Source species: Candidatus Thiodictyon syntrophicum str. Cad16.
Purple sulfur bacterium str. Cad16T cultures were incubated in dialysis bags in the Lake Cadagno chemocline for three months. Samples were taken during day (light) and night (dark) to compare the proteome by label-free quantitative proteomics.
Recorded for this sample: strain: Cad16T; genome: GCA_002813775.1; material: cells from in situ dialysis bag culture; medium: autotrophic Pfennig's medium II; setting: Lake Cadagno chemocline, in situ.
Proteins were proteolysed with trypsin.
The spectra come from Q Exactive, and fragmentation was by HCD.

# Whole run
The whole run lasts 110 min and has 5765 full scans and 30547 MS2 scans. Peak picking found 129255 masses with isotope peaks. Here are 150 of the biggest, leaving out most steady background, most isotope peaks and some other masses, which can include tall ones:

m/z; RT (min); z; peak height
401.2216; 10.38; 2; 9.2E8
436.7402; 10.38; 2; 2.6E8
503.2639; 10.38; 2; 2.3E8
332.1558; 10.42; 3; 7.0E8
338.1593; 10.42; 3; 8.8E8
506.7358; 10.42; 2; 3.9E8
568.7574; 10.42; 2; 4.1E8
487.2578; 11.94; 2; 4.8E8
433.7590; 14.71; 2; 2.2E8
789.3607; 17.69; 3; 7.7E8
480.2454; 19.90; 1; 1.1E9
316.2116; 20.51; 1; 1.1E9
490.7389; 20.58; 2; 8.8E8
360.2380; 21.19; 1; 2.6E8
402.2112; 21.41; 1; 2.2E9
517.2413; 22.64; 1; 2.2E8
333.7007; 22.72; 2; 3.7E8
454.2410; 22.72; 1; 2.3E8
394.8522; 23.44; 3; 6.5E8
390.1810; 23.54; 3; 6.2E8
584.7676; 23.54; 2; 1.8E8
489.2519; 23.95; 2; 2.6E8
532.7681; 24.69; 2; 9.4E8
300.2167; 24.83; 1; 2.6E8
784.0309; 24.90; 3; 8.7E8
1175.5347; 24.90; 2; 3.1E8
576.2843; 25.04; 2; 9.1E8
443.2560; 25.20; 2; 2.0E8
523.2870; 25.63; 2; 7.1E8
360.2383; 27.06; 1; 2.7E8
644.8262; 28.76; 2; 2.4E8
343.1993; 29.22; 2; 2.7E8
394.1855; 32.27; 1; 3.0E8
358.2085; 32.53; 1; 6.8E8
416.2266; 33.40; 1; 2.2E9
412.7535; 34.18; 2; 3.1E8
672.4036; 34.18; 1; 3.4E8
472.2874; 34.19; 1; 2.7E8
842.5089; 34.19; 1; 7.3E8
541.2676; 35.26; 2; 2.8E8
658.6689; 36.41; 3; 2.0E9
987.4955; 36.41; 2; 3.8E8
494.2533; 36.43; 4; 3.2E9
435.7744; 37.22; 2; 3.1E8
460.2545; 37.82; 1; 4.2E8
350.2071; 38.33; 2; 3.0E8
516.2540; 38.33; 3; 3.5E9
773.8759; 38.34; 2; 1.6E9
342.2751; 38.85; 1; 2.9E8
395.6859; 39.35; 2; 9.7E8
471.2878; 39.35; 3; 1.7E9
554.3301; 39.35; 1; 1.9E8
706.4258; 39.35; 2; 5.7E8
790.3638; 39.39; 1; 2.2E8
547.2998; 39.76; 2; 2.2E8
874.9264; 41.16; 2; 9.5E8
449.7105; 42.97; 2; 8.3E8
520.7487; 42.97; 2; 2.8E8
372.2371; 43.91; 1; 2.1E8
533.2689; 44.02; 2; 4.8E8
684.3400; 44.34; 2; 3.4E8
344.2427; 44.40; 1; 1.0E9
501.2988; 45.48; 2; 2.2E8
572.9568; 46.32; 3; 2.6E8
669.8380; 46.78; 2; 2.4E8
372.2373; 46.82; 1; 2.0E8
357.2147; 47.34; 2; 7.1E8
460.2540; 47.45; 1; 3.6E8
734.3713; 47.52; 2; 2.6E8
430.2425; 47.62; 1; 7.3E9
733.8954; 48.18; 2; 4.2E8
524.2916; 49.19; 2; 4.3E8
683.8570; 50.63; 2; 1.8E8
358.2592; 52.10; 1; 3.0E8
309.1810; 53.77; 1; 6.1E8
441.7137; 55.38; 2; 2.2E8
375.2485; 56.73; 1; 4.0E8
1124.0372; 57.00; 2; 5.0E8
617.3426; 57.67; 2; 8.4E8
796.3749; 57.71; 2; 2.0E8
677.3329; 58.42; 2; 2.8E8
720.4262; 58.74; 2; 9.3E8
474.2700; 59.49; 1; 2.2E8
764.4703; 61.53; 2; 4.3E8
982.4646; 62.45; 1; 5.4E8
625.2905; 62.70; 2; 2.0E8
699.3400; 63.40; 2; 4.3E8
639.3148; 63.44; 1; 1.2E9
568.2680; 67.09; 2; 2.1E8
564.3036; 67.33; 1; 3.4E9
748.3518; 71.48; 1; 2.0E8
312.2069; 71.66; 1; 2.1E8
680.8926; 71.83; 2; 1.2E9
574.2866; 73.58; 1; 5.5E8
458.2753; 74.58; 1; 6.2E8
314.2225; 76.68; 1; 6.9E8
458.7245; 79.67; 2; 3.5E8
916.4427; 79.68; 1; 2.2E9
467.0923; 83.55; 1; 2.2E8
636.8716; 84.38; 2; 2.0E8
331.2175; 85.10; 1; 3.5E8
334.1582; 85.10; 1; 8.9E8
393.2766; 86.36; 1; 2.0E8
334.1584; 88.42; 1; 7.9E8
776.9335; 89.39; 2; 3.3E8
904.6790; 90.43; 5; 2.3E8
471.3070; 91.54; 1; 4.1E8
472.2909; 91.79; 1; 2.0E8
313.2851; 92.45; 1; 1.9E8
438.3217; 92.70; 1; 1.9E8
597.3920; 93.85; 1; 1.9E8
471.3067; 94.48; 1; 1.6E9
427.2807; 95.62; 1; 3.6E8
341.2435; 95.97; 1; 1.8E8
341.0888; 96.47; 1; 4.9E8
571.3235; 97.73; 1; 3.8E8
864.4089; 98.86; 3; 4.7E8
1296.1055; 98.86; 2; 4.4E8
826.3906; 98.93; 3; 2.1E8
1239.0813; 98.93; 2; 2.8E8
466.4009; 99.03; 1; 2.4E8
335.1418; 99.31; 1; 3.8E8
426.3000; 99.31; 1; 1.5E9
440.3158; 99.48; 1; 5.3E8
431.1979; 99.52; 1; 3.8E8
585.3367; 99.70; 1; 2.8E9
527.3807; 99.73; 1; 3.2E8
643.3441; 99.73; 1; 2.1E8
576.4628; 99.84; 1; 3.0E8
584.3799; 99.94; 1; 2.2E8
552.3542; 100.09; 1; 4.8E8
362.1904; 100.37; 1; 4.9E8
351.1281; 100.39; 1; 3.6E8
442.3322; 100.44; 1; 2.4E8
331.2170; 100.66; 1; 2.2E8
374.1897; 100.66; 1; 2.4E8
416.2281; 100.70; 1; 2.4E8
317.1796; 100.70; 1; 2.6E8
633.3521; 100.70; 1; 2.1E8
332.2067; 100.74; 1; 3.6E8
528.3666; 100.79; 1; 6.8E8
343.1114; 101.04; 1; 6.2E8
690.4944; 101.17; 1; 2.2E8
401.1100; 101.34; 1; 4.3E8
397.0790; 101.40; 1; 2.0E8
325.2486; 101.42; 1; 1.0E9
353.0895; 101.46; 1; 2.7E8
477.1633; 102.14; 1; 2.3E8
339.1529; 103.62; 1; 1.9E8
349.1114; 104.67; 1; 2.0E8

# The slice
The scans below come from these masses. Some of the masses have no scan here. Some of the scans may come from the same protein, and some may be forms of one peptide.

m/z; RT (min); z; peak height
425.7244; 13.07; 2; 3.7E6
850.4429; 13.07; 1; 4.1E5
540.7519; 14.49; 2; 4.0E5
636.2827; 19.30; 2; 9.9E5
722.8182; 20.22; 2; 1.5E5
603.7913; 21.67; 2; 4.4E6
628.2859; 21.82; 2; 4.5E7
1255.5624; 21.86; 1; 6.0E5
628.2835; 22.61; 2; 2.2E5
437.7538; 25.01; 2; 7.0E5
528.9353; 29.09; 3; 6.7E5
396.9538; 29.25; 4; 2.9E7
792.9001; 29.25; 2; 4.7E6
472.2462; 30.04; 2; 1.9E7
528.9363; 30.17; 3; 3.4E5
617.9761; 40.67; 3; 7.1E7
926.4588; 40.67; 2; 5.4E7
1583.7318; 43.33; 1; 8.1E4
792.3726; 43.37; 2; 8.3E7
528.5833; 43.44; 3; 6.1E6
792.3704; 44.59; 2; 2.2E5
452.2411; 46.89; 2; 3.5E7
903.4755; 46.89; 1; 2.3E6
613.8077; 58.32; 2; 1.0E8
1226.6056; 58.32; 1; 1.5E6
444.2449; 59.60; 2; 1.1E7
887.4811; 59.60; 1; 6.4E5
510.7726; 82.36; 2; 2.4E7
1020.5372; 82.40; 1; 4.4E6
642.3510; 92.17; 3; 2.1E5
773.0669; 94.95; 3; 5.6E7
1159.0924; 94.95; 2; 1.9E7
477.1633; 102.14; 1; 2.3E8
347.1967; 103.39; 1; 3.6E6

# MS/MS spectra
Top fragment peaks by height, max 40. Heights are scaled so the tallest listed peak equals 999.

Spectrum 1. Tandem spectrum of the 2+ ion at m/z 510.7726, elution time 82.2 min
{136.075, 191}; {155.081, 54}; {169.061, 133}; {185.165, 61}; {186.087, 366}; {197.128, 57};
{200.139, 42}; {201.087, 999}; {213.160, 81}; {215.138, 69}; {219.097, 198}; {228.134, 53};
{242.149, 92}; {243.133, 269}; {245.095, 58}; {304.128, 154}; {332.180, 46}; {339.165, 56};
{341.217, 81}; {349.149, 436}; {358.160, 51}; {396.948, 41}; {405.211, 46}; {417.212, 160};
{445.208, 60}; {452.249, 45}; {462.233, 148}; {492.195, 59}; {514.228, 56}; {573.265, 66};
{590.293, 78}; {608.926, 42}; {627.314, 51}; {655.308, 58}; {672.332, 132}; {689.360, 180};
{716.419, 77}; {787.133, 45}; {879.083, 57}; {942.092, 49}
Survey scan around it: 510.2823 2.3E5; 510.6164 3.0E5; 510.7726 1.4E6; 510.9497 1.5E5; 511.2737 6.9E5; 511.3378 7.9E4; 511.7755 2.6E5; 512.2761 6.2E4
Ranked matches:
1. ANYLQVLEA (prob. 0.99)
Source protein: H-NS histone family protein (THSYN_07595, A0A2K8U5J4, Candidatus Thiodictyon)
Interpreted peaks:
201.087	y2-H2O
349.149	b3
186.087	b2
243.133	internal LE
219.097	y2
136.075	Imm-Y
689.360	b6
462.233	b4
169.061	b2-NH3
672.332	b6-NH3
242.149	internal LQ
341.217	internal LQV
213.160	internal VL
590.293	b5
215.138	internal LE-CO
573.265	b5-NH3
185.165	internal VL-CO
445.208	b4-NH3
228.134	internal QV
332.180	y3
405.211	internal YLQ
200.139	internal QV-CO

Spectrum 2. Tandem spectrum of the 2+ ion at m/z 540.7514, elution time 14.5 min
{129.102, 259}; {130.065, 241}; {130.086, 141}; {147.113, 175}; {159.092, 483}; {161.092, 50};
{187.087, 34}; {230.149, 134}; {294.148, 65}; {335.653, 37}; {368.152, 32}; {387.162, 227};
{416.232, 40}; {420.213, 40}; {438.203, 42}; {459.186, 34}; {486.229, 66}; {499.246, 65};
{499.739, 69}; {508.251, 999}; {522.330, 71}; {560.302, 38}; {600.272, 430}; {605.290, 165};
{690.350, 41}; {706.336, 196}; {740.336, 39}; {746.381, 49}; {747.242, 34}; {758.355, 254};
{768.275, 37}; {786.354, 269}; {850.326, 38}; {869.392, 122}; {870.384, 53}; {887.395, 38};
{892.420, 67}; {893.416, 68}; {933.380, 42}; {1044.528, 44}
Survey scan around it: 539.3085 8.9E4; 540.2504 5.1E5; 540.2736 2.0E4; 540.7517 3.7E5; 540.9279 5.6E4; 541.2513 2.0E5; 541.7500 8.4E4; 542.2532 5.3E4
Ranked matches: no reliable match

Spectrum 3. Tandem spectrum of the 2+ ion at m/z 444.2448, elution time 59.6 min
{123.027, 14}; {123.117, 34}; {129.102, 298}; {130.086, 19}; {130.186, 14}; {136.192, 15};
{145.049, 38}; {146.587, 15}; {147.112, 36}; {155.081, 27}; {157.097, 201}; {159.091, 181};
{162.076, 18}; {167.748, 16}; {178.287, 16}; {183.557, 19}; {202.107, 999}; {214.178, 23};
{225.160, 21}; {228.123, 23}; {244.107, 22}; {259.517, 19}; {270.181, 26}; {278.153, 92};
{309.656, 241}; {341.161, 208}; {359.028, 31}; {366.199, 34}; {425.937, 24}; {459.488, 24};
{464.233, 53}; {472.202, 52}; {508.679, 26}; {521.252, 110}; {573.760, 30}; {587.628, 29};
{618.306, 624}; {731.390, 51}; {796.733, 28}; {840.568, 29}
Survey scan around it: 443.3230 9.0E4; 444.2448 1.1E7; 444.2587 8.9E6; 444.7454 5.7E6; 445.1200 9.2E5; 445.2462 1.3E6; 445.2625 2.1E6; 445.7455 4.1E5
Ranked matches:
1. GVLPGWMK (prob. 0.99)
Source protein: H-NS histone family protein (THSYN_07595, A0A2K8U5J4, Candidatus Thiodictyon)
Interpreted peaks:
618.306	y5
129.102	a2
309.656	y5++
341.161	internal PGW
157.097	b2
159.091	Imm-W
521.252	y4
278.153	y2
464.233	y3
472.202	internal PGWM
731.390	y6
147.112	y1
366.199	y6++
155.081	internal PG
270.181	b3
244.107	internal GW
130.086	y1-NH3

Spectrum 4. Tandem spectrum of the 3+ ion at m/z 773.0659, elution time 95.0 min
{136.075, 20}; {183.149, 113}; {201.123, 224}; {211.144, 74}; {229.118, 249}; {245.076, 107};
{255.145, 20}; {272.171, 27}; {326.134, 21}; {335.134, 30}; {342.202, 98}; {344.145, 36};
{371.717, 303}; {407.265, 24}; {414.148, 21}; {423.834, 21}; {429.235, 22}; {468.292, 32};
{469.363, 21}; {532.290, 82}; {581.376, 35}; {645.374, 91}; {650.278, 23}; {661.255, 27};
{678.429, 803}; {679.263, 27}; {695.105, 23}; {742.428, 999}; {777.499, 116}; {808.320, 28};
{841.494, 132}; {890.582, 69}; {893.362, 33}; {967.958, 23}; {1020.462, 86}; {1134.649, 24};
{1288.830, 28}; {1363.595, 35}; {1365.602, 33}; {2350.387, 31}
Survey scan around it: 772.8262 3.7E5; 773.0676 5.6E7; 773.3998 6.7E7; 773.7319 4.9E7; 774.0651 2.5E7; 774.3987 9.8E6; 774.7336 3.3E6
Ranked matches:
1. DLISQNGYEVDEIVPLIM[+15.9949]PR (prob. 0.99)
Source protein: H-NS histone family protein (THSYN_07595, A0A2K8U5J4, Candidatus Thiodictyon)
Interpreted peaks:
742.428	y6
678.429	y6-CH4SO
371.717	y6++
229.118	b2
201.123	a2
841.494	y7
777.499	y7-CH4SO
183.149	internal PL-CO
245.076	internal DE
342.202	b3
645.374	y5
1020.462	b9
532.290	y4
211.144	internal PL
890.582	y8-CH4SO
344.145	internal EVD
1363.595	b12
581.376	y5-CH4SO
468.292	y4-CH4SO
335.134	internal NGY
272.171	y2
1134.649	y10-CH4SO
429.235	b4
326.134	internal EVD-H2O
136.075	Imm-Y
255.145	y2-NH3

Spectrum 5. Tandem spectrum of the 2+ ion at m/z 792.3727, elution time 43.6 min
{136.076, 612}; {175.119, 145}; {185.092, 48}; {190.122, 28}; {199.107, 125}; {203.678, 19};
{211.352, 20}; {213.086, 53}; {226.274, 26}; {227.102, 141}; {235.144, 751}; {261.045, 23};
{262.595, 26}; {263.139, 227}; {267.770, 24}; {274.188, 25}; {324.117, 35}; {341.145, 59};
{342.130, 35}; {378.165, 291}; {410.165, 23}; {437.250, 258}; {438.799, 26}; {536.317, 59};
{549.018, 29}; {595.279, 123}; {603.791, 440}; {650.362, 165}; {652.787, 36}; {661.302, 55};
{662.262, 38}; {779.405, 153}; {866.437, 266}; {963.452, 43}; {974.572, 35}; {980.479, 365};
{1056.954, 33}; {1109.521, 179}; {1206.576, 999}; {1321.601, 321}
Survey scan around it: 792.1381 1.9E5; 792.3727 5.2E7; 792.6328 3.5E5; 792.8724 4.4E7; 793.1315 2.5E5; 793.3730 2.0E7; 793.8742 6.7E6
Ranked matches:
1. YVDPENSENVYVR (prob. 0.99)
Source protein: H-NS histone family protein (THSYN_07595, A0A2K8U5J4, Candidatus Thiodictyon)
Interpreted peaks:
1206.576	y10
235.144	a2
136.076	Imm-Y
603.791	y10++
980.479	y8
1321.601	y11
378.165	b3
866.437	y7
437.250	y3
263.139	b2
1109.521	y9
650.362	y5
779.405	y6
175.119	y1
227.102	internal PE
199.107	internal PE-CO
595.279	y10-NH3++
341.145	internal PEN
536.317	y4
661.302	y11++
213.086	internal DP
185.092	internal DP-CO
963.452	y8-NH3
652.787	y11-NH3++
324.117	internal DPE-H2O
342.130	internal DPE
274.188	y2

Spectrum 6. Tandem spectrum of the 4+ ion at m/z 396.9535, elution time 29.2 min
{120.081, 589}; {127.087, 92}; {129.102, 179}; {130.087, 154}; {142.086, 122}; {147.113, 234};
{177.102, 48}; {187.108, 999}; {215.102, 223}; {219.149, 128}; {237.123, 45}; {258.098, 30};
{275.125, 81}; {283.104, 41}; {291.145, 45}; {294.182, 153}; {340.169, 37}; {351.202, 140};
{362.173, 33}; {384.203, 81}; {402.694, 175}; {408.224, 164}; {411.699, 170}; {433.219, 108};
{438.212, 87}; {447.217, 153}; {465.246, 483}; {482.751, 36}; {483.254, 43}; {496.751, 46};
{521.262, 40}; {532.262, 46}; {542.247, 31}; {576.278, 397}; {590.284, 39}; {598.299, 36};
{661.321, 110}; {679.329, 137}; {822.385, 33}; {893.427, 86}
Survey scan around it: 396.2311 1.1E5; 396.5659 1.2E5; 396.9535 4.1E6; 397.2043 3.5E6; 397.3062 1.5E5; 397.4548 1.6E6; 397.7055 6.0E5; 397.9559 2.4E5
Ranked matches:
1. DVFVHHSAVQGGGFK (prob. 0.99)
Source protein: Cold-shock protein (THSYN_07730, A0A2K8U5J0, Candidatus Thiodictyon)
Interpreted peaks:
187.108	a2
120.081	Imm-F
465.246	y5
576.278	y6-NH3
147.113	y1
215.102	b2
129.102	y1-H2O
402.694	b7-H2O++
411.699	b7++
408.224	y4
130.087	y1-NH3
447.217	b8++
294.182	y2
351.202	y3
438.212	b8-H2O++
893.427	b8
275.125	internal HH
384.203	internal FVH
496.751	b9++
521.262	internal FVHH
598.299	b5
362.173	b3
822.385	b7

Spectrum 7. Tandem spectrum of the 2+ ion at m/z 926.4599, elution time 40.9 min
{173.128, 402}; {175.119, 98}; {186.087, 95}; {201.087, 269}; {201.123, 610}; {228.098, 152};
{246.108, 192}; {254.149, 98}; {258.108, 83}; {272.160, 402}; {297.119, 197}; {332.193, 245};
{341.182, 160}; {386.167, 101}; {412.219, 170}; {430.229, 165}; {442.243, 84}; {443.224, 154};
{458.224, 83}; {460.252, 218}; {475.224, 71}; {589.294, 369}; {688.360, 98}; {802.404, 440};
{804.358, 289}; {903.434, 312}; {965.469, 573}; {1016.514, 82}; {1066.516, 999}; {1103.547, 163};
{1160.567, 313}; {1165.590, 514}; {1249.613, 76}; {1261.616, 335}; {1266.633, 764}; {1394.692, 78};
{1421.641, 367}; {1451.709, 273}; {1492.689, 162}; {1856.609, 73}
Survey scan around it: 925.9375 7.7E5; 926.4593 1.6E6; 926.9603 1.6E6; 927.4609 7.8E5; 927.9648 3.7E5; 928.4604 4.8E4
Ranked matches:
1. SLAEGQTVTYNVEQGQK (prob. 0.99)
Source protein: Cold-shock protein (THSYN_07730, A0A2K8U5J0, Candidatus Thiodictyon)
Interpreted peaks:
1066.516	y9
1266.633	y11
201.123	b2
965.469	y8
1165.590	y10
802.404	y7
173.128	a2
272.160	b3
589.294	y5
1451.709	y13
201.087	internal AE
332.193	y3
460.252	y4
430.229	a5
443.224	y4-NH3
386.167	internal AEGQ
688.360	y6
254.149	b3-H2O
186.087	internal GQ
442.243	y4-H2O
458.224	b5
258.108	internal EQ
1394.692	y12
1249.613	y11-NH3

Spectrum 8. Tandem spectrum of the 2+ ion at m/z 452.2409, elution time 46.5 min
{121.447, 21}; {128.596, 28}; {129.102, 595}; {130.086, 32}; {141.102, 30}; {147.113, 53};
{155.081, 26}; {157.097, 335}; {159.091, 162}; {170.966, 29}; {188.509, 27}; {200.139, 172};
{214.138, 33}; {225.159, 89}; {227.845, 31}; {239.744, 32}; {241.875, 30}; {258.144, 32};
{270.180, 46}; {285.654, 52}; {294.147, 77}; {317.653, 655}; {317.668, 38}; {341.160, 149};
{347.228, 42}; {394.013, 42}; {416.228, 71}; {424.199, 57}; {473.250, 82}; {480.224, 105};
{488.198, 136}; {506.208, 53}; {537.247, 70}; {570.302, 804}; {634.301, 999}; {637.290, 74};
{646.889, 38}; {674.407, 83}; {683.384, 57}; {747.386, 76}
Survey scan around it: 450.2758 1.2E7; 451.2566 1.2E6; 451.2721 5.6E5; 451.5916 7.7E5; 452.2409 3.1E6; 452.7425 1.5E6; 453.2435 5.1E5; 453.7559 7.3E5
Relative to scan 3, this peptide measures about 15.99 Da heavier. Shared peaks include scan 3's b2, b3 and y1. Shifted by that mass, divided by the ion's charge: scan 3's y2 to 294.147, y3 to 480.224, y4 to 537.247, y5 to 634.301, y5++ to 317.653.
Ranked matches:
1. GVLPGWM[+15.9949]K (prob. 0.99)
Source protein: H-NS histone family protein (THSYN_07595, A0A2K8U5J4, Candidatus Thiodictyon)
Interpreted peaks:
634.301	y5
570.302	y5-CH4SO
317.653	y5++
129.102	a2
157.097	b2
159.091	Imm-W
341.160	internal PGW
488.198	internal PGWM[+15.9949]
480.224	y3
473.250	y4-CH4SO
294.147	y2
747.386	y6
416.228	y3-CH4SO
537.247	y4
683.384	y6-CH4SO
147.113	y1
285.654	y5-CH4SO++
270.180	b3
130.086	y1-NH3
155.081	internal PG

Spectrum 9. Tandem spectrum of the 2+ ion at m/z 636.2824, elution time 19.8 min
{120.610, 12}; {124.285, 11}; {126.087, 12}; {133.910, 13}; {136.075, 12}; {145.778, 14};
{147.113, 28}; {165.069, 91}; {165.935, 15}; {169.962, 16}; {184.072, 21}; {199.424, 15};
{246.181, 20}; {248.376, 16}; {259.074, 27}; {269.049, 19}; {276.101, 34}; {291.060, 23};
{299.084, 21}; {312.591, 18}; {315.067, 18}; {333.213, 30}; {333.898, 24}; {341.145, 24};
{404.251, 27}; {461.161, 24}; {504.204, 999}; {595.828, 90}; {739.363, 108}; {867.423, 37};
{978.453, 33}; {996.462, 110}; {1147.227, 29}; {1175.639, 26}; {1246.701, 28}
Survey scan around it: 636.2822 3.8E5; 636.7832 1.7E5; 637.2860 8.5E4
Ranked matches:
1. M[+15.9949]QEQGYDASVK (prob. 0.99)
Source protein: H-NS histone family protein (THSYN_07595, A0A2K8U5J4, Candidatus Thiodictyon)
Interpreted peaks:
996.462	y9
739.363	y7
867.423	y8
276.101	b2
978.453	y9-H2O
333.213	y3
147.113	y1
259.074	b2-NH3
404.251	y4
341.145	b3-CH4SO
246.181	y2
136.075	Imm-Y

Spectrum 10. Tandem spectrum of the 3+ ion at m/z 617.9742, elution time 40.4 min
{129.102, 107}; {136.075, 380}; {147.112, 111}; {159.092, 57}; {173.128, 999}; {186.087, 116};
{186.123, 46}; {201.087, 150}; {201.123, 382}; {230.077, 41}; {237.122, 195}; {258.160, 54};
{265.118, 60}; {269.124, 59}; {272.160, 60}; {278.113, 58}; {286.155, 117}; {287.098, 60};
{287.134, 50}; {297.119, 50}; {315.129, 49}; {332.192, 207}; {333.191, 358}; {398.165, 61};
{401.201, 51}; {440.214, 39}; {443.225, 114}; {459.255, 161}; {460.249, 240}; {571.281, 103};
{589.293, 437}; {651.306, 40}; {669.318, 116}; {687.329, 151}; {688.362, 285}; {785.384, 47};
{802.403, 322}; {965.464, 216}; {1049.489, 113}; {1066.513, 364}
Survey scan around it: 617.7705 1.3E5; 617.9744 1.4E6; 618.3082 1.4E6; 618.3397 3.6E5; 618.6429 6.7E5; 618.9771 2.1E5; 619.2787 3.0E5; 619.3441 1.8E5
The same neutral mass as scan 7, in a different charge state and at about the same time. Shared peaks include that scan's b3, y3, y4, y5, y6, y7, y8 and y9.
Ranked matches:
1. SLAEGQTVTYNVEQGQK (prob. 0.99)
Source protein: Cold-shock protein (THSYN_07730, A0A2K8U5J0, Candidatus Thiodictyon)
Interpreted peaks:
173.128	a2
589.293	y5
201.123	b2
136.075	Imm-Y
1066.513	y9
802.403	y7
688.362	y6
460.249	y4
965.464	y8
332.192	y3
237.122	internal TY-CO
687.329	b7
201.087	internal AE
186.087	internal GQ
669.318	b7-H2O
443.225	y4-NH3
1049.489	y9-NH3
147.112	y1
129.102	y1-H2O
571.281	y5-H2O
265.118	internal TY
272.160	b3
269.124	internal GQT-H2O
278.113	internal YN
401.201	b4
297.119	internal EGQ-H2O
287.134	internal GQT
315.129	internal EGQ
785.384	y7-NH3
440.214	b5-H2O

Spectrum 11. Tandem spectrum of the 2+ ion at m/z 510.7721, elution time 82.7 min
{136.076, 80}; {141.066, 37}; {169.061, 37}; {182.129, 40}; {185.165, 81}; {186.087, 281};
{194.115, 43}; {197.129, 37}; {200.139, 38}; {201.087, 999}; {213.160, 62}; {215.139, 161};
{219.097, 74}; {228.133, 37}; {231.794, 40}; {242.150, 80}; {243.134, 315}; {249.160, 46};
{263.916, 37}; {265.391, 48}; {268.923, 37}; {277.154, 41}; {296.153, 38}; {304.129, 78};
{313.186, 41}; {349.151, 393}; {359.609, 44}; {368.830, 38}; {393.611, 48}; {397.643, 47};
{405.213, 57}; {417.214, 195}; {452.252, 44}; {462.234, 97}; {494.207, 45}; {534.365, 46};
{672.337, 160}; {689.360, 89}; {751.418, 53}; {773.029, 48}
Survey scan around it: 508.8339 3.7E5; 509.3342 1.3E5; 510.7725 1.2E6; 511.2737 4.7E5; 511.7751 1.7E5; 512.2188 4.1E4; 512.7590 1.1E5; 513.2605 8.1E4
The same precursor as scan 1. Recurring here: scan 1's b2, b3, b4, b6 and y2.
Ranked matches:
1. ANYLQVLEA (prob. 0.99)
Source protein: H-NS histone family protein (THSYN_07595, A0A2K8U5J4, Candidatus Thiodictyon)
Interpreted peaks:
201.087	y2-H2O
349.151	b3
243.134	internal LE
186.087	b2
215.139	internal LE-CO
672.337	b6-NH3
462.234	b4
689.360	b6
185.165	internal VL-CO
242.150	internal LQ
136.076	Imm-Y
219.097	y2
213.160	internal VL
405.213	internal YLQ
249.160	internal YL-CO
277.154	internal YL
200.139	internal QV-CO
228.133	internal QV
169.061	b2-NH3

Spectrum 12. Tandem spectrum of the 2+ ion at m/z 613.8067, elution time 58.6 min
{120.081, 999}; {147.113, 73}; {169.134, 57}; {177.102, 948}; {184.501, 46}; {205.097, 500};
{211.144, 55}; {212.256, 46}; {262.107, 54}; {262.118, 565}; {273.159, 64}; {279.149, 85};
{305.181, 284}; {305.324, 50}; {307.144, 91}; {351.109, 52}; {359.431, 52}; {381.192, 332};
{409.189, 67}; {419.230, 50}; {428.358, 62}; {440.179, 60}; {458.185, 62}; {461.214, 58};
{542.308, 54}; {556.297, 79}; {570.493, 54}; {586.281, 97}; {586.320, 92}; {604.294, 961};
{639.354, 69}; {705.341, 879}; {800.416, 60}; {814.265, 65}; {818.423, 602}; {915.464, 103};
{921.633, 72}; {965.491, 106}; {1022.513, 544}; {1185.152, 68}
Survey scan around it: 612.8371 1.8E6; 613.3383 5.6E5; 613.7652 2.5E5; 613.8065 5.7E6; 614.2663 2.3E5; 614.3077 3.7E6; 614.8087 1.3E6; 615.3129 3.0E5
Ranked matches:
1. GFGFITPSDGTK (prob. 0.99)
Source protein: Cold-shock protein (THSYN_07730, A0A2K8U5J0, Candidatus Thiodictyon)
Interpreted peaks:
120.081	Imm-F
604.294	y6
177.102	a2
705.341	y7
818.423	y8
262.118	b3
1022.513	y10
205.097	b2
381.192	a4
305.181	y3
965.491	y9
586.281	y6-H2O
147.113	y1
409.189	b4
458.185	internal PSDGT
800.416	y8-H2O
419.230	internal GFIT

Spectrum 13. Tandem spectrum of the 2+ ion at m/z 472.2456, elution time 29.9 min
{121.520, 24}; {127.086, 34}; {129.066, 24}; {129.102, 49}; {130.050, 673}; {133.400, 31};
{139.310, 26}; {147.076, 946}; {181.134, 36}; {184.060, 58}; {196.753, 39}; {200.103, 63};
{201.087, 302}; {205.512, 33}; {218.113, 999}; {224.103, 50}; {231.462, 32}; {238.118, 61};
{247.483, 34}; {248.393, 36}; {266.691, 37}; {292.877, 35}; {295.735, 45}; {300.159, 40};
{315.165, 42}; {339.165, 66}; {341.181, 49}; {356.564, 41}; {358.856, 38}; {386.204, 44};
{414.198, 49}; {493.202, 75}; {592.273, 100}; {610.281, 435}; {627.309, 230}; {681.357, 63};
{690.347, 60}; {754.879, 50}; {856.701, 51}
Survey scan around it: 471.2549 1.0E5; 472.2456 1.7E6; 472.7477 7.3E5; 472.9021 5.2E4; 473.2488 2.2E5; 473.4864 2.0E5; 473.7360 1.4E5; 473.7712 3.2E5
Ranked matches:
1. GPSATNVVAQ (prob. 0.80)
Source protein: Cold-shock protein (THSYN_07730, A0A2K8U5J0, Candidatus Thiodictyon), if the peptide is right
Interpreted peaks:
218.113	y2
147.076	y1
130.050	y1-NH3
610.281	b7-NH3
201.087	y2-NH3
627.309	b7
200.103	y2-H2O
224.103	b3-H2O
414.198	b5
386.204	a5
315.165	internal TNV
300.159	y3-NH3
127.086	a2
129.066	y1-H2O

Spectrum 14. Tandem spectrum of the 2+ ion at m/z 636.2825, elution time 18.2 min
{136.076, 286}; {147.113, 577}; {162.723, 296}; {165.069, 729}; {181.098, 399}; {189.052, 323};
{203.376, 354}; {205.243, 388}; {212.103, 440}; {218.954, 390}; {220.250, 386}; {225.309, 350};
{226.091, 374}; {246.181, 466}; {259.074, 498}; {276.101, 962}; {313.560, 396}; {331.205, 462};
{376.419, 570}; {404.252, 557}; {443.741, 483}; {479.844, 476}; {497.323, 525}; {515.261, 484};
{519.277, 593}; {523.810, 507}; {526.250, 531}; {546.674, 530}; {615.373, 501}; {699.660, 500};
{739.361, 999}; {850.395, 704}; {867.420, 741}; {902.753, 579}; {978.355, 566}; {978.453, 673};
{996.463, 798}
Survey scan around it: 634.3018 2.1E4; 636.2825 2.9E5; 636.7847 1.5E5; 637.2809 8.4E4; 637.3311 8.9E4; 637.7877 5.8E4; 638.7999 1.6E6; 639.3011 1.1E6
Same precursor as scan 9, but 2 min earlier. Recurring here: that scan's b2, y1, y2, y4, y7, y8 and y9.
Ranked matches:
1. M[+15.9949]QEQGYDASVK (prob. 0.99)
Source protein: H-NS histone family protein (THSYN_07595, A0A2K8U5J4, Candidatus Thiodictyon)
Interpreted peaks:
739.361	y7
276.101	b2
996.463	y9
867.420	y8
850.395	y8-NH3
978.453	y9-H2O
519.277	y5
147.113	y1
404.252	y4
259.074	b2-NH3
246.181	y2
212.103	b2-CH4SO
136.076	Imm-Y

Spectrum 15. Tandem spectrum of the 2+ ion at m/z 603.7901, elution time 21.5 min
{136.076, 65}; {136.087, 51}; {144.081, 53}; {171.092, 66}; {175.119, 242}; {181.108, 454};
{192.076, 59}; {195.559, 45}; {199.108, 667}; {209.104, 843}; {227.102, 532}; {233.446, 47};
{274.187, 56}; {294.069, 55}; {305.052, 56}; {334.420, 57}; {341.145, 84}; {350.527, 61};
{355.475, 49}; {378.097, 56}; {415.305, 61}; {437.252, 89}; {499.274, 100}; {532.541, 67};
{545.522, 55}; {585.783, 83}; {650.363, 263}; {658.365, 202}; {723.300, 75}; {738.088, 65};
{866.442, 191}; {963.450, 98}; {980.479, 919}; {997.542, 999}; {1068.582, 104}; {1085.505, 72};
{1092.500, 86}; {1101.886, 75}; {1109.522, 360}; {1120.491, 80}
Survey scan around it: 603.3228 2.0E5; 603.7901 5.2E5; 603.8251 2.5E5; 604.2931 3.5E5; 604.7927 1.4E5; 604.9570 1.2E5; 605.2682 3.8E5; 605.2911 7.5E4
Relative to scan 5, this peptide measures about 377.17 Da lighter. The peaks in common include scan 5's y1, y2, y3, y5, y7, y8 and y9.
Ranked matches:
1. PENSENVYVR (prob. 0.99)
Source protein: H-NS histone family protein (THSYN_07595, A0A2K8U5J4, Candidatus Thiodictyon)
Interpreted peaks:
980.479	y8
199.108	a2
227.102	b2
1109.522	y9
650.363	y5
175.119	y1
866.442	y7
963.450	y8-NH3
437.252	y3
1092.500	y9-NH3
341.145	b3
136.076	Imm-Y
274.187	y2

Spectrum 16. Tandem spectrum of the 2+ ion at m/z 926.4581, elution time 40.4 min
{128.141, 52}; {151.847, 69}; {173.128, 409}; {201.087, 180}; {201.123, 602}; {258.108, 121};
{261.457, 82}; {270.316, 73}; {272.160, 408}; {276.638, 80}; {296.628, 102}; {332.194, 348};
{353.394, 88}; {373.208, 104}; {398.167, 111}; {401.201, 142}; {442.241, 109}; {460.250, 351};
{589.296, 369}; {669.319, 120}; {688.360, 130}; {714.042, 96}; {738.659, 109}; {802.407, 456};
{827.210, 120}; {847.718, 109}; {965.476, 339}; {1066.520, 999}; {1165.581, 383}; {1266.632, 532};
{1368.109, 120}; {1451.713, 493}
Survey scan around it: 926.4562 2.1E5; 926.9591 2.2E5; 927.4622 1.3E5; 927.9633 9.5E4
The same neutral mass as scan 10, in a different charge state and at about the same time. Shared peaks include that scan's b4, y3, y4, y5, y6, y7, y8 and y9.
Ranked matches:
1. SLAEGQTVTYNVEQGQK (prob. 0.99)
Source protein: Cold-shock protein (THSYN_07730, A0A2K8U5J0, Candidatus Thiodictyon)
Interpreted peaks:
1066.520	y9
201.123	b2
1266.632	y11
1451.713	y13
802.407	y7
173.128	a2
272.160	b3
1165.581	y10
589.296	y5
460.250	y4
332.194	y3
965.476	y8
201.087	internal AE
401.201	b4
688.360	y6
258.108	internal EQ
669.319	b7-H2O
442.241	y4-H2O
373.208	a4

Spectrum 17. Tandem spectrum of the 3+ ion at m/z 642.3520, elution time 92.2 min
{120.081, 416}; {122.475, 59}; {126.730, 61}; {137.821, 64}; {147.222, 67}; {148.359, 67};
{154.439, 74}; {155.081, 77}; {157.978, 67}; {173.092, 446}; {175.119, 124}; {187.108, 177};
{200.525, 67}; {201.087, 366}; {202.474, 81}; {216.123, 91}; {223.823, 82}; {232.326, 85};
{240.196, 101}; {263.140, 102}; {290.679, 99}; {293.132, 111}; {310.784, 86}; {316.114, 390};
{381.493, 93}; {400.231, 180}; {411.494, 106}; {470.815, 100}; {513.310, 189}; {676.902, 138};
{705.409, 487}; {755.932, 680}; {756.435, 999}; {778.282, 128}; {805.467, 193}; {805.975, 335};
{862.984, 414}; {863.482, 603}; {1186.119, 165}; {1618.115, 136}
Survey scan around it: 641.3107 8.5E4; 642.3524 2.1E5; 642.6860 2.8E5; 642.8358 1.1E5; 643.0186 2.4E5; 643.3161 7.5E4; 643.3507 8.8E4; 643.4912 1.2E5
Ranked matches:
1. AEDVTGVLDLLRPLEER (prob. 0.99)
Source protein: Amino-acid acetyltransferase (argA, A0A2K8U249, Candidatus Thiodictyon)
Interpreted peaks:
756.435	y13++ M+1
755.932	y13++
863.482	y15++ M+1
705.409	y12++
173.092	a2
862.984	y15++
316.114	b3
201.087	b2
805.975	y14++ M+1
805.467	y14++
513.310	y8++
400.231	y6++
676.902	y11++
175.119	y1

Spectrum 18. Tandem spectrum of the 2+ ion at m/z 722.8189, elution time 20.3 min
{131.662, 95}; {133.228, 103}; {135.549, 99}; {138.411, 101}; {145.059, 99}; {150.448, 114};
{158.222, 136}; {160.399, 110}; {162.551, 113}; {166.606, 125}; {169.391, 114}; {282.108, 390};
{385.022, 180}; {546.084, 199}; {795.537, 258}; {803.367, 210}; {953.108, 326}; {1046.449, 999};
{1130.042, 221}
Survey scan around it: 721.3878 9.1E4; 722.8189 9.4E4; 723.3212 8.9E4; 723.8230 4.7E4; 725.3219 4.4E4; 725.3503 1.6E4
Ranked matches:
1. DPSVDQGADQGAER (prob. 0.60)
Source protein: Putative regulatory protein FmdB zinc ribbon domain-containing protein (THSYN_07425, A0A2K8U5X2, Candidatus Thiodictyon), if the peptide is right
Interpreted peaks:
1046.449	y10
282.108	b3-H2O
803.367	y8

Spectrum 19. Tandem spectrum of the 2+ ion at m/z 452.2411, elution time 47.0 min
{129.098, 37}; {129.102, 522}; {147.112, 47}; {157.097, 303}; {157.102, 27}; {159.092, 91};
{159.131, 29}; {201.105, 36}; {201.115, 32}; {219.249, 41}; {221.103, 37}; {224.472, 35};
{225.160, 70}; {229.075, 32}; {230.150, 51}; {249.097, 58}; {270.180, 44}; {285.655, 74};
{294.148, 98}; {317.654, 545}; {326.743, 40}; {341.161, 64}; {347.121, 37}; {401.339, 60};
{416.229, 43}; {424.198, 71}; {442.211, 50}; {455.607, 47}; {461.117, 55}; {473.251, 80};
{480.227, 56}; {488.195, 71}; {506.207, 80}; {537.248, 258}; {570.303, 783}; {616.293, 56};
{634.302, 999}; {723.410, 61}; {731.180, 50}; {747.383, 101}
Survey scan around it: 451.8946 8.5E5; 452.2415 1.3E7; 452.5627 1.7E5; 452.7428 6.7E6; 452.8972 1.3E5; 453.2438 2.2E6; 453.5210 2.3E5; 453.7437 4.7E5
The same precursor as scan 8. The peaks in common include scan 8's b3, y1, y2, y3, y4, y5, y5++ and y6.
Ranked matches:
1. GVLPGWM[+15.9949]K (prob. 0.99)
Source protein: H-NS histone family protein (THSYN_07595, A0A2K8U5J4, Candidatus Thiodictyon)
Interpreted peaks:
634.302	y5
570.303	y5-CH4SO
317.654	y5++
129.102	a2
157.097	b2
537.248	y4
747.383	y6
294.148	y2
159.092	Imm-W
473.251	y4-CH4SO
285.655	y5-CH4SO++
488.195	internal PGWM[+15.9949]
341.161	internal PGW
480.227	y3
230.150	y2-CH4SO
147.112	y1
270.180	b3
416.229	y3-CH4SO

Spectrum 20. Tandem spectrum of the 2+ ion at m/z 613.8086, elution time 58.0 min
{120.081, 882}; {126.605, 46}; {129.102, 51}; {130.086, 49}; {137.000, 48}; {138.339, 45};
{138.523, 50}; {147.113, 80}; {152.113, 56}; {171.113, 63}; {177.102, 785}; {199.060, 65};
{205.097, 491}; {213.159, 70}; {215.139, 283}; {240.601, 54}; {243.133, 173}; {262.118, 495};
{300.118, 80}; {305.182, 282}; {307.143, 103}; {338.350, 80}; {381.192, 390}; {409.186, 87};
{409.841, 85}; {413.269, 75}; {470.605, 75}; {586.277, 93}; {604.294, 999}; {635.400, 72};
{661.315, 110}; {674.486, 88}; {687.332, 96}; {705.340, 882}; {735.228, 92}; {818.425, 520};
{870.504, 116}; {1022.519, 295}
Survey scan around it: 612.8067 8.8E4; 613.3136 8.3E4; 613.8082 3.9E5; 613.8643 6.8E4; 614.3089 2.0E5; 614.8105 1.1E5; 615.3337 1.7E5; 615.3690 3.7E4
The same precursor as scan 12. Recurring here: that scan's b3, b4, y1, y3, y6, y7, y8 and y10.
Ranked matches:
1. GFGFITPSDGTK (prob. 0.99)
Source protein: Cold-shock protein (THSYN_07730, A0A2K8U5J0, Candidatus Thiodictyon)
Interpreted peaks:
604.294	y6
120.081	Imm-F
705.340	y7
177.102	a2
818.425	y8
262.118	b3
205.097	b2
381.192	a4
1022.519	y10
215.139	internal IT
305.182	y3
687.332	y7-H2O
586.277	y6-H2O
409.186	b4
147.113	y1
300.118	internal PSD
129.102	y1-H2O
130.086	y1-NH3

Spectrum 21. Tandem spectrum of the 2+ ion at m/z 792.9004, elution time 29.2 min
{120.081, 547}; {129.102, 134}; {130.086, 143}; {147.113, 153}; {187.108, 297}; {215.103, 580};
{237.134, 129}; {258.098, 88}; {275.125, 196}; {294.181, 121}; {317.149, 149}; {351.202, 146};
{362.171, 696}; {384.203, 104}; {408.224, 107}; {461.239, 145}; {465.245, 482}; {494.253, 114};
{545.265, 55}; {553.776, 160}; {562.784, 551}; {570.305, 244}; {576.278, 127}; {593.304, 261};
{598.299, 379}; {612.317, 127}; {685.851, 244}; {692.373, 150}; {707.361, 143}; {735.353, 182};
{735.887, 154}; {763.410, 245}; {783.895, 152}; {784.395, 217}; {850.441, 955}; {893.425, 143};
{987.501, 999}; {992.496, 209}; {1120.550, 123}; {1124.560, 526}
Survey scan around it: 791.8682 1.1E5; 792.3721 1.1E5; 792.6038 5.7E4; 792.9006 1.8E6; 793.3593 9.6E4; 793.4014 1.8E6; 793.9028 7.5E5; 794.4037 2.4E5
Same neutral mass as scan 6, in a different charge state and at about the same time. Shared peaks include scan 6's b3, b5, b8, y1, y2, y3, y4 and y5.
Ranked matches:
1. DVFVHHSAVQGGGFK (prob. 0.99)
Source protein: Cold-shock protein (THSYN_07730, A0A2K8U5J0, Candidatus Thiodictyon)
Interpreted peaks:
987.501	y10
850.441	y9
362.171	b3
215.103	b2
562.784	y11++
120.081	Imm-F
1124.560	y11
465.245	y5
598.299	b5
187.108	a2
593.304	y6
763.410	y8
570.305	a5
685.851	y13++
784.395	parent-H2O++ M+1
992.496	b9
275.125	internal HH
735.353	b6
553.776	y11-H2O++
147.113	y1
783.895	parent-H2O++
692.373	y7
351.202	y3
461.239	b4
893.425	b8
707.361	a6
130.086	y1-NH3
129.102	y1-H2O
237.134	internal VH
612.317	y12++
576.278	y6-NH3
1120.550	b10
294.181	y2
494.253	y10++
408.224	y4
384.203	internal FVH

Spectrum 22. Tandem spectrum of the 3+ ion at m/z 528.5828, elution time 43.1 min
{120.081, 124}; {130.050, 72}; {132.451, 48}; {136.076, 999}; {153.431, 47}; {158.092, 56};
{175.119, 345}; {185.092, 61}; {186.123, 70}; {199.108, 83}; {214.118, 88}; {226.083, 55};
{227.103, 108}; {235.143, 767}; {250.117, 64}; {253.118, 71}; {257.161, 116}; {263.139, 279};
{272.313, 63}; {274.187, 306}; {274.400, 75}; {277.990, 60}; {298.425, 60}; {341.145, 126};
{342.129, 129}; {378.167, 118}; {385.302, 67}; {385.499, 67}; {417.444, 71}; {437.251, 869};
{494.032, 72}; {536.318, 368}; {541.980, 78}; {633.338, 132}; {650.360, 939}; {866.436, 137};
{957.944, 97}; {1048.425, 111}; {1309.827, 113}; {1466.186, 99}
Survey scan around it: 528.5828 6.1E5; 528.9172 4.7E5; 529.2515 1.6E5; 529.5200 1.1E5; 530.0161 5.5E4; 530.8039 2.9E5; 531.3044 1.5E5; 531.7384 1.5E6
The same neutral mass as scan 5, at another charge and at about the same time. Recurring here: that scan's b2, b3, y1, y2, y3, y4, y5 and y7.
Ranked matches:
1. YVDPENSENVYVR (prob. 0.99)
Source protein: H-NS histone family protein (THSYN_07595, A0A2K8U5J4, Candidatus Thiodictyon)
Interpreted peaks:
136.076	Imm-Y
650.360	y5
437.251	y3
235.143	a2
536.318	y4
175.119	y1
274.187	y2
263.139	b2
866.436	y7
633.338	y5-NH3
342.129	internal DPE
341.145	internal PEN
378.167	b3
257.161	y2-NH3
1048.425	b9
227.103	internal PE
214.118	internal NV
199.108	internal PE-CO
186.123	internal NV-CO
158.092	y1-NH3

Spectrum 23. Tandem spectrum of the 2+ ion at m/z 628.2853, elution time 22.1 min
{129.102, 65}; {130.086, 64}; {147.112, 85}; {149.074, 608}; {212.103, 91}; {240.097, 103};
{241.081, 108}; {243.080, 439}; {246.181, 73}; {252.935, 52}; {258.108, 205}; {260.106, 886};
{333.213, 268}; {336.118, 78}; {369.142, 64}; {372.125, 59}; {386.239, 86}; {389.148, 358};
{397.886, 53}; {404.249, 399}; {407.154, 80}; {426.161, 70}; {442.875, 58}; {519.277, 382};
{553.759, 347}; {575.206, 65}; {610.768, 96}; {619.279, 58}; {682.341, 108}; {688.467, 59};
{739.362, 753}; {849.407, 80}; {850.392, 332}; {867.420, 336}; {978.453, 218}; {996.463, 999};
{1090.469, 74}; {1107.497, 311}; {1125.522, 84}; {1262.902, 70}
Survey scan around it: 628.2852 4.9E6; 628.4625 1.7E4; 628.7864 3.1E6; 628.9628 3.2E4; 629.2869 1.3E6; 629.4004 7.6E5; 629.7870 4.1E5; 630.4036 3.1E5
Against scan 9, the neutral mass is about 15.99 Da lighter. Shared peaks include scan 9's y1, y2, y3, y4, y7, y8 and y9. Moved by the same mass: that scan's b2 to 260.106.
Ranked matches:
1. MQEQGYDASVK (prob. 0.99)
Source protein: H-NS histone family protein (THSYN_07595, A0A2K8U5J4, Candidatus Thiodictyon)
Interpreted peaks:
996.463	y9
260.106	b2
739.362	y7
243.080	b2-NH3
404.249	y4
519.277	y5
389.148	b3
553.759	y10-H2O++
867.420	y8
850.392	y8-NH3
1107.497	y10-NH3
333.213	y3
978.453	y9-H2O
258.108	internal QE
682.341	y6
240.097	internal QE-H2O
386.239	y4-H2O
147.112	y1
407.154	internal GYDA
849.407	y8-H2O
336.118	internal GYD
246.181	y2
129.102	y1-H2O
130.086	y1-NH3
372.125	b3-NH3
619.279	parent-H2O++

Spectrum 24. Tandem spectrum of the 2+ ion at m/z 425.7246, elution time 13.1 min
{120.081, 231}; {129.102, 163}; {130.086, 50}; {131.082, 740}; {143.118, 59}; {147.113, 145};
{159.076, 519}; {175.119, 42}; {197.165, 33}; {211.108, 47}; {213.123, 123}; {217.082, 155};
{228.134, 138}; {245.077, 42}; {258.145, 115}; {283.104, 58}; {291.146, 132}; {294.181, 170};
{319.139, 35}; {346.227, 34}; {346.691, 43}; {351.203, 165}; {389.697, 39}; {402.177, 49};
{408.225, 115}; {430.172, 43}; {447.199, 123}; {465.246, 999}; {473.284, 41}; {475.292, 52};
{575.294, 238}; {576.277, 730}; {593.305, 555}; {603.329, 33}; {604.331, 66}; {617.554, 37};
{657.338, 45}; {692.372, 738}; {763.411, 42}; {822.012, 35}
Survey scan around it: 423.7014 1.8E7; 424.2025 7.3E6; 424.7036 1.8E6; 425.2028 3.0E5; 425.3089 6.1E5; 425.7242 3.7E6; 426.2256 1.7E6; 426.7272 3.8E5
Relative to scan 6, this peptide measures about 734.35 Da lighter. Recurring here: that scan's y1, y2, y3, y4 and y5. Shifted by that mass: that scan's b8 to 159.076 (b2 here).
Ranked matches:
1. SAVQGGGFK (prob. 0.99)
Source protein: Cold-shock protein (THSYN_07730, A0A2K8U5J0, Candidatus Thiodictyon)
Interpreted peaks:
465.246	y5
131.082	a2
692.372	y7
576.277	y6-NH3
593.305	y6
159.076	b2
120.081	Imm-F
294.181	y2
351.203	y3
129.102	y1-H2O
147.113	y1
228.134	internal VQ
408.225	y4
258.145	b3
130.086	y1-NH3
346.691	y7++
763.411	y8
319.139	internal GGGF

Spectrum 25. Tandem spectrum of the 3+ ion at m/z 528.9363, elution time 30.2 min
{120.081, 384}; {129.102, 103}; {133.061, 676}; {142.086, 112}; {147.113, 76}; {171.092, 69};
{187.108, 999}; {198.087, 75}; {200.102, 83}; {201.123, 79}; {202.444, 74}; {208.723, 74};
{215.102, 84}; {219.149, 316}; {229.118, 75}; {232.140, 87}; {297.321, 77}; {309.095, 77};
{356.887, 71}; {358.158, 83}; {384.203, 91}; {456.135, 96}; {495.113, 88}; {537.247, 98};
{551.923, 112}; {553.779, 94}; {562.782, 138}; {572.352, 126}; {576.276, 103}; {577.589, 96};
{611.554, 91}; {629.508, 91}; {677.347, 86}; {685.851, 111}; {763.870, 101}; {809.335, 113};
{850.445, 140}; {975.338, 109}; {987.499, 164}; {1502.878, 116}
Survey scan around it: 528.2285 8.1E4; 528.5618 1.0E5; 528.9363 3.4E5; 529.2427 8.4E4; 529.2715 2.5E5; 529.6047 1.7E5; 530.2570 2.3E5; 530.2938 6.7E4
The same neutral mass as scan 21, at another charge. The peaks in common include scan 21's b2, y1, y9, y10, y11++ and y13++.
Ranked matches:
1. DVFVHHSAVQGGGFK (prob. 0.90)
Source protein: Cold-shock protein (THSYN_07730, A0A2K8U5J0, Candidatus Thiodictyon)
Interpreted peaks:
187.108	a2
120.081	Imm-F
987.499	y10
850.445	y9
562.782	y11++
685.851	y13++
576.276	y6-NH3
129.102	y1-H2O
553.779	y11-H2O++
384.203	internal FVH
215.102	b2
147.113	y1

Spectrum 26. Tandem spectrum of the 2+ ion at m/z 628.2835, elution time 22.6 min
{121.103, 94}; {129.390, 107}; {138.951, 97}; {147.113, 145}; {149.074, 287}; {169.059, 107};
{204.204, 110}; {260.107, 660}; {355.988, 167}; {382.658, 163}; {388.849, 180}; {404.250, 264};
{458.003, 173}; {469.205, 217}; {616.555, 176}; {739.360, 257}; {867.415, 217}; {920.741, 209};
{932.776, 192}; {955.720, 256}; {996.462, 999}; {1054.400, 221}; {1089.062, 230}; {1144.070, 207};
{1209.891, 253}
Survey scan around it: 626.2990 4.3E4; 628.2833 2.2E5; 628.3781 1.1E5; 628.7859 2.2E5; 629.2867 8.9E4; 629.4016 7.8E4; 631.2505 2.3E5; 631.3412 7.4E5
Same precursor as scan 23. Recurring here: scan 23's b2, y1, y4, y7, y8 and y9.
Ranked matches:
1. MQEQGYDASVK (prob. 0.99)
Source protein: H-NS histone family protein (THSYN_07595, A0A2K8U5J4, Candidatus Thiodictyon)
Interpreted peaks:
996.462	y9
260.107	b2
404.250	y4
739.360	y7
867.415	y8
147.113	y1

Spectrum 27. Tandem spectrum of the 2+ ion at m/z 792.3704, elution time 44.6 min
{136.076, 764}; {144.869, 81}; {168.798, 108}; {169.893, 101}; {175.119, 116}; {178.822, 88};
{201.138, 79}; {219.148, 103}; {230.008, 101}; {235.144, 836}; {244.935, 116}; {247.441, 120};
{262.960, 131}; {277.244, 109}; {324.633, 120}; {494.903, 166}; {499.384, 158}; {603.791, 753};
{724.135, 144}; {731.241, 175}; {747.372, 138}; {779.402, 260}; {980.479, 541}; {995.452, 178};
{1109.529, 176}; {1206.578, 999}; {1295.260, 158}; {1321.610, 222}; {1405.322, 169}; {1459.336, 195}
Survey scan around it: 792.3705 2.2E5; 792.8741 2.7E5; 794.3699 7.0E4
The same precursor as scan 5. The peaks in common include scan 5's y1, y6, y8, y9, y10, y10++ and y11.
Ranked matches:
1. YVDPENSENVYVR (prob. 0.99)
Source protein: H-NS histone family protein (THSYN_07595, A0A2K8U5J4, Candidatus Thiodictyon)
Interpreted peaks:
1206.578	y10
235.144	a2
136.076	Imm-Y
603.791	y10++
980.479	y8
779.402	y6
1321.610	y11
1109.529	y9
175.119	y1

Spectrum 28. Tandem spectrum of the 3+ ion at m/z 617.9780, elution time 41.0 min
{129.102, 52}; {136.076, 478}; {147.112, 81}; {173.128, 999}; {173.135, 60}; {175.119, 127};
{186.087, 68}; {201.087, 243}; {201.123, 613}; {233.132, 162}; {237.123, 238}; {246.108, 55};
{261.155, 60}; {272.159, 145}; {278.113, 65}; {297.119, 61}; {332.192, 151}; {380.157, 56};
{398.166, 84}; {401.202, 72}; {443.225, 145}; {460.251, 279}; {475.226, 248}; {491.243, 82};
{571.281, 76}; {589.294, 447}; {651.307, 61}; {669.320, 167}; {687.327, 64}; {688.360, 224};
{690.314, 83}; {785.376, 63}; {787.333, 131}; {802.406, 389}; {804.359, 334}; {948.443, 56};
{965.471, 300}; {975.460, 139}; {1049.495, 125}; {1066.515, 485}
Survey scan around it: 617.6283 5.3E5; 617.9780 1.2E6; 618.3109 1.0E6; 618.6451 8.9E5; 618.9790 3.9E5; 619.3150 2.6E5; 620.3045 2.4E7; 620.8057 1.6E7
Same neutral mass as scan 7, in a different charge state and at about the same time. Recurring here: scan 7's b3, y3, y4, y5, y6, y7, y8 and y9.
Ranked matches:
1. SLAEGQTVTYNVEQGQK (prob. 0.99)
Source protein: Cold-shock protein (THSYN_07730, A0A2K8U5J0, Candidatus Thiodictyon)
Interpreted peaks:
173.128	a2
201.123	b2
1066.515	y9
136.076	Imm-Y
589.294	y5
802.406	y7
965.471	y8
460.251	y4
201.087	internal AE
688.360	y6
669.320	b7-H2O
332.192	y3
443.225	y4-NH3
272.159	b3
1049.495	y9-NH3
147.112	y1
571.281	y5-H2O
401.202	b4
186.087	internal GQ
278.113	internal YN
687.327	b7
785.376	y7-NH3
948.443	y8-NH3
129.102	y1-H2O

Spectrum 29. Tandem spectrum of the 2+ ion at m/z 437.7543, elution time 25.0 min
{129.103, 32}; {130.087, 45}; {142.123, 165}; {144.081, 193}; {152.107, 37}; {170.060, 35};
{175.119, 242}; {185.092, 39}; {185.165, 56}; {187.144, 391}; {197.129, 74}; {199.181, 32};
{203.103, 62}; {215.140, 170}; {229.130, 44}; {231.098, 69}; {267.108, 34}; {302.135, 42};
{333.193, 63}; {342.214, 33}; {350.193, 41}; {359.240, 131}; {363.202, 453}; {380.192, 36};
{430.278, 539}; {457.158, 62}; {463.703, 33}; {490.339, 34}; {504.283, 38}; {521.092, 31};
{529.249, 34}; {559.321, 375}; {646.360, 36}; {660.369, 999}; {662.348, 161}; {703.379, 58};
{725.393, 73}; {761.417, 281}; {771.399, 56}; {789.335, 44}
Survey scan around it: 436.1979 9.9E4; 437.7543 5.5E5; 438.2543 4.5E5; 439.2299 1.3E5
Ranked matches:
1. LTTEALAR (prob. 0.99)
Source protein: Alpha/beta hydrolase (THSYN_09700, A0A2K8U6N3, Candidatus Thiodictyon)
Interpreted peaks:
660.369	y6
430.278	y4
187.144	a2
559.321	y5
761.417	y7
175.119	y1
215.140	b2
359.240	y3
197.129	b2-H2O
231.098	internal TE
203.103	internal TT
229.130	y2-NH3
302.135	internal TEA
185.092	internal TT-H2O
342.214	y3-NH3

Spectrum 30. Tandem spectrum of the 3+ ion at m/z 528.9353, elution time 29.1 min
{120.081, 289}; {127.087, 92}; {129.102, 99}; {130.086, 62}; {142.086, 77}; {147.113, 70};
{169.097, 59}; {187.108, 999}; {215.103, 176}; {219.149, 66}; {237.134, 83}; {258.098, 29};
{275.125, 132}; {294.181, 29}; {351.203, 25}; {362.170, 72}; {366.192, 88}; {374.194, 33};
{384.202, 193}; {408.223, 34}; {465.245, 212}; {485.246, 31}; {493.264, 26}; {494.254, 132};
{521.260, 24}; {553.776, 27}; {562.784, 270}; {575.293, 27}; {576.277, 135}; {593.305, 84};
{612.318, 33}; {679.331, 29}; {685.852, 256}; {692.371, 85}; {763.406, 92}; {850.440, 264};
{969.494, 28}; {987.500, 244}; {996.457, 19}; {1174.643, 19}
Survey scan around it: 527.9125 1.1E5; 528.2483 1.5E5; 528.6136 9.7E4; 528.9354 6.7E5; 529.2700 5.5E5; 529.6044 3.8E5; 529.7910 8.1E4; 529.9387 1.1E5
The same neutral mass as scan 6, in a different charge state and at about the same time. Shared peaks include scan 6's b2, b3, y1, y2, y3, y4 and y5.
Ranked matches:
1. DVFVHHSAVQGGGFK (prob. 0.99)
Source protein: Cold-shock protein (THSYN_07730, A0A2K8U5J0, Candidatus Thiodictyon)
Interpreted peaks:
187.108	a2
120.081	Imm-F
562.784	y11++
850.440	y9
685.852	y13++
987.500	y10
465.245	y5
384.202	internal FVH
215.103	b2
576.277	y6-NH3
494.254	y10++
275.125	internal HH
129.102	y1-H2O
763.406	y8
692.371	y7
593.305	y6
237.134	internal VH
362.170	b3
147.113	y1
130.086	y1-NH3
408.223	y4
612.318	y12++
374.194	internal VHH
485.246	y10-H2O++
294.181	y2
969.494	y10-H2O
553.776	y11-H2O++
351.203	y3
521.260	internal FVHH

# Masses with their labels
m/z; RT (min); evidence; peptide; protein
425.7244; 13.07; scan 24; SAVQGGGFK; Cold-shock protein (A0A2K8U5J0)
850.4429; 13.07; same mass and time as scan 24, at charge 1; SAVQGGGFK; Cold-shock protein (A0A2K8U5J0)
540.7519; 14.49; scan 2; unknown; -
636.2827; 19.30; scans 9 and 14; M[+15.9949]QEQGYDASVK; H-NS histone family protein (A0A2K8U5J4)
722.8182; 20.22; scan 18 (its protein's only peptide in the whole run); DPSVDQGADQGAER (uncertain); Putative regulatory protein FmdB zinc ribbon domain-containing protein (A0A2K8U5X2), if the peptide is right (rests on one peptide)
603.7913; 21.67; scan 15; PENSENVYVR; H-NS histone family protein (A0A2K8U5J4)
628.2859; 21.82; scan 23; MQEQGYDASVK; H-NS histone family protein (A0A2K8U5J4)
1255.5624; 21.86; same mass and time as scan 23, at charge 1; MQEQGYDASVK; H-NS histone family protein (A0A2K8U5J4)
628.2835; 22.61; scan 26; MQEQGYDASVK; H-NS histone family protein (A0A2K8U5J4)
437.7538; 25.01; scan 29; LTTEALAR; Alpha/beta hydrolase (A0A2K8U6N3)
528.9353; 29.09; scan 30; DVFVHHSAVQGGGFK; Cold-shock protein (A0A2K8U5J0)
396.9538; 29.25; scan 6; DVFVHHSAVQGGGFK; Cold-shock protein (A0A2K8U5J0)
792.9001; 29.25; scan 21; DVFVHHSAVQGGGFK; Cold-shock protein (A0A2K8U5J0)
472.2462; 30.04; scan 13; GPSATNVVAQ (uncertain); Cold-shock protein (A0A2K8U5J0), if the peptide is right
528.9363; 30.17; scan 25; DVFVHHSAVQGGGFK; Cold-shock protein (A0A2K8U5J0)
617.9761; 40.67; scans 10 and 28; SLAEGQTVTYNVEQGQK; Cold-shock protein (A0A2K8U5J0)
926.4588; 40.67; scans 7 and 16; SLAEGQTVTYNVEQGQK; Cold-shock protein (A0A2K8U5J0)
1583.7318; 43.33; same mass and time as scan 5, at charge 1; YVDPENSENVYVR; H-NS histone family protein (A0A2K8U5J4)
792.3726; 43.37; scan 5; YVDPENSENVYVR; H-NS histone family protein (A0A2K8U5J4)
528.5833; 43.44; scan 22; YVDPENSENVYVR; H-NS histone family protein (A0A2K8U5J4)
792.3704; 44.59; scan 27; YVDPENSENVYVR; H-NS histone family protein (A0A2K8U5J4)
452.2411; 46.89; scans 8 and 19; GVLPGWM[+15.9949]K; H-NS histone family protein (A0A2K8U5J4)
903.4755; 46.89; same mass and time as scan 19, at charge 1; GVLPGWM[+15.9949]K; H-NS histone family protein (A0A2K8U5J4)
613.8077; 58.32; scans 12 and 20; GFGFITPSDGTK; Cold-shock protein (A0A2K8U5J0)
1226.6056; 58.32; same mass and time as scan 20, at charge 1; GFGFITPSDGTK; Cold-shock protein (A0A2K8U5J0)
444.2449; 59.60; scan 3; GVLPGWMK; H-NS histone family protein (A0A2K8U5J4)
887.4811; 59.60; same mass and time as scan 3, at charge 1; GVLPGWMK; H-NS histone family protein (A0A2K8U5J4)
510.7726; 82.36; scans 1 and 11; ANYLQVLEA; H-NS histone family protein (A0A2K8U5J4)
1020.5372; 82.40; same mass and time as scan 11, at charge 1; ANYLQVLEA; H-NS histone family protein (A0A2K8U5J4)
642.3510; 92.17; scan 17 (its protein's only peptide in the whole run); AEDVTGVLDLLRPLEER; argA (rests on one peptide)
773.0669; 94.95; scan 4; DLISQNGYEVDEIVPLIM[+15.9949]PR; H-NS histone family protein (A0A2K8U5J4)
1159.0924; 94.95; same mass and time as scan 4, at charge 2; DLISQNGYEVDEIVPLIM[+15.9949]PR; H-NS histone family protein (A0A2K8U5J4)
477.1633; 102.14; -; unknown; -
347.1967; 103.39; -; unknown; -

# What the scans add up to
- Scans 1, 3, 4, 5, 8, 9, 11, 14, 15, 19, 22, 23, 26 and 27: 6 peptides of H-NS histone family protein (THSYN_07595, A0A2K8U5J4, Candidatus Thiodictyon). These scans cover residues 46-65, 86-106, 109-119 and 127-135 of its 135 residues.
- Scans 6, 7, 10, 12, 16, 20, 21, 24, 25, 28 and 30: 4 peptides of Cold-shock protein (THSYN_07730, A0A2K8U5J0, Candidatus Thiodictyon). These scans cover residues 14-57 of its 67 residues. Scan 13 may belong here too.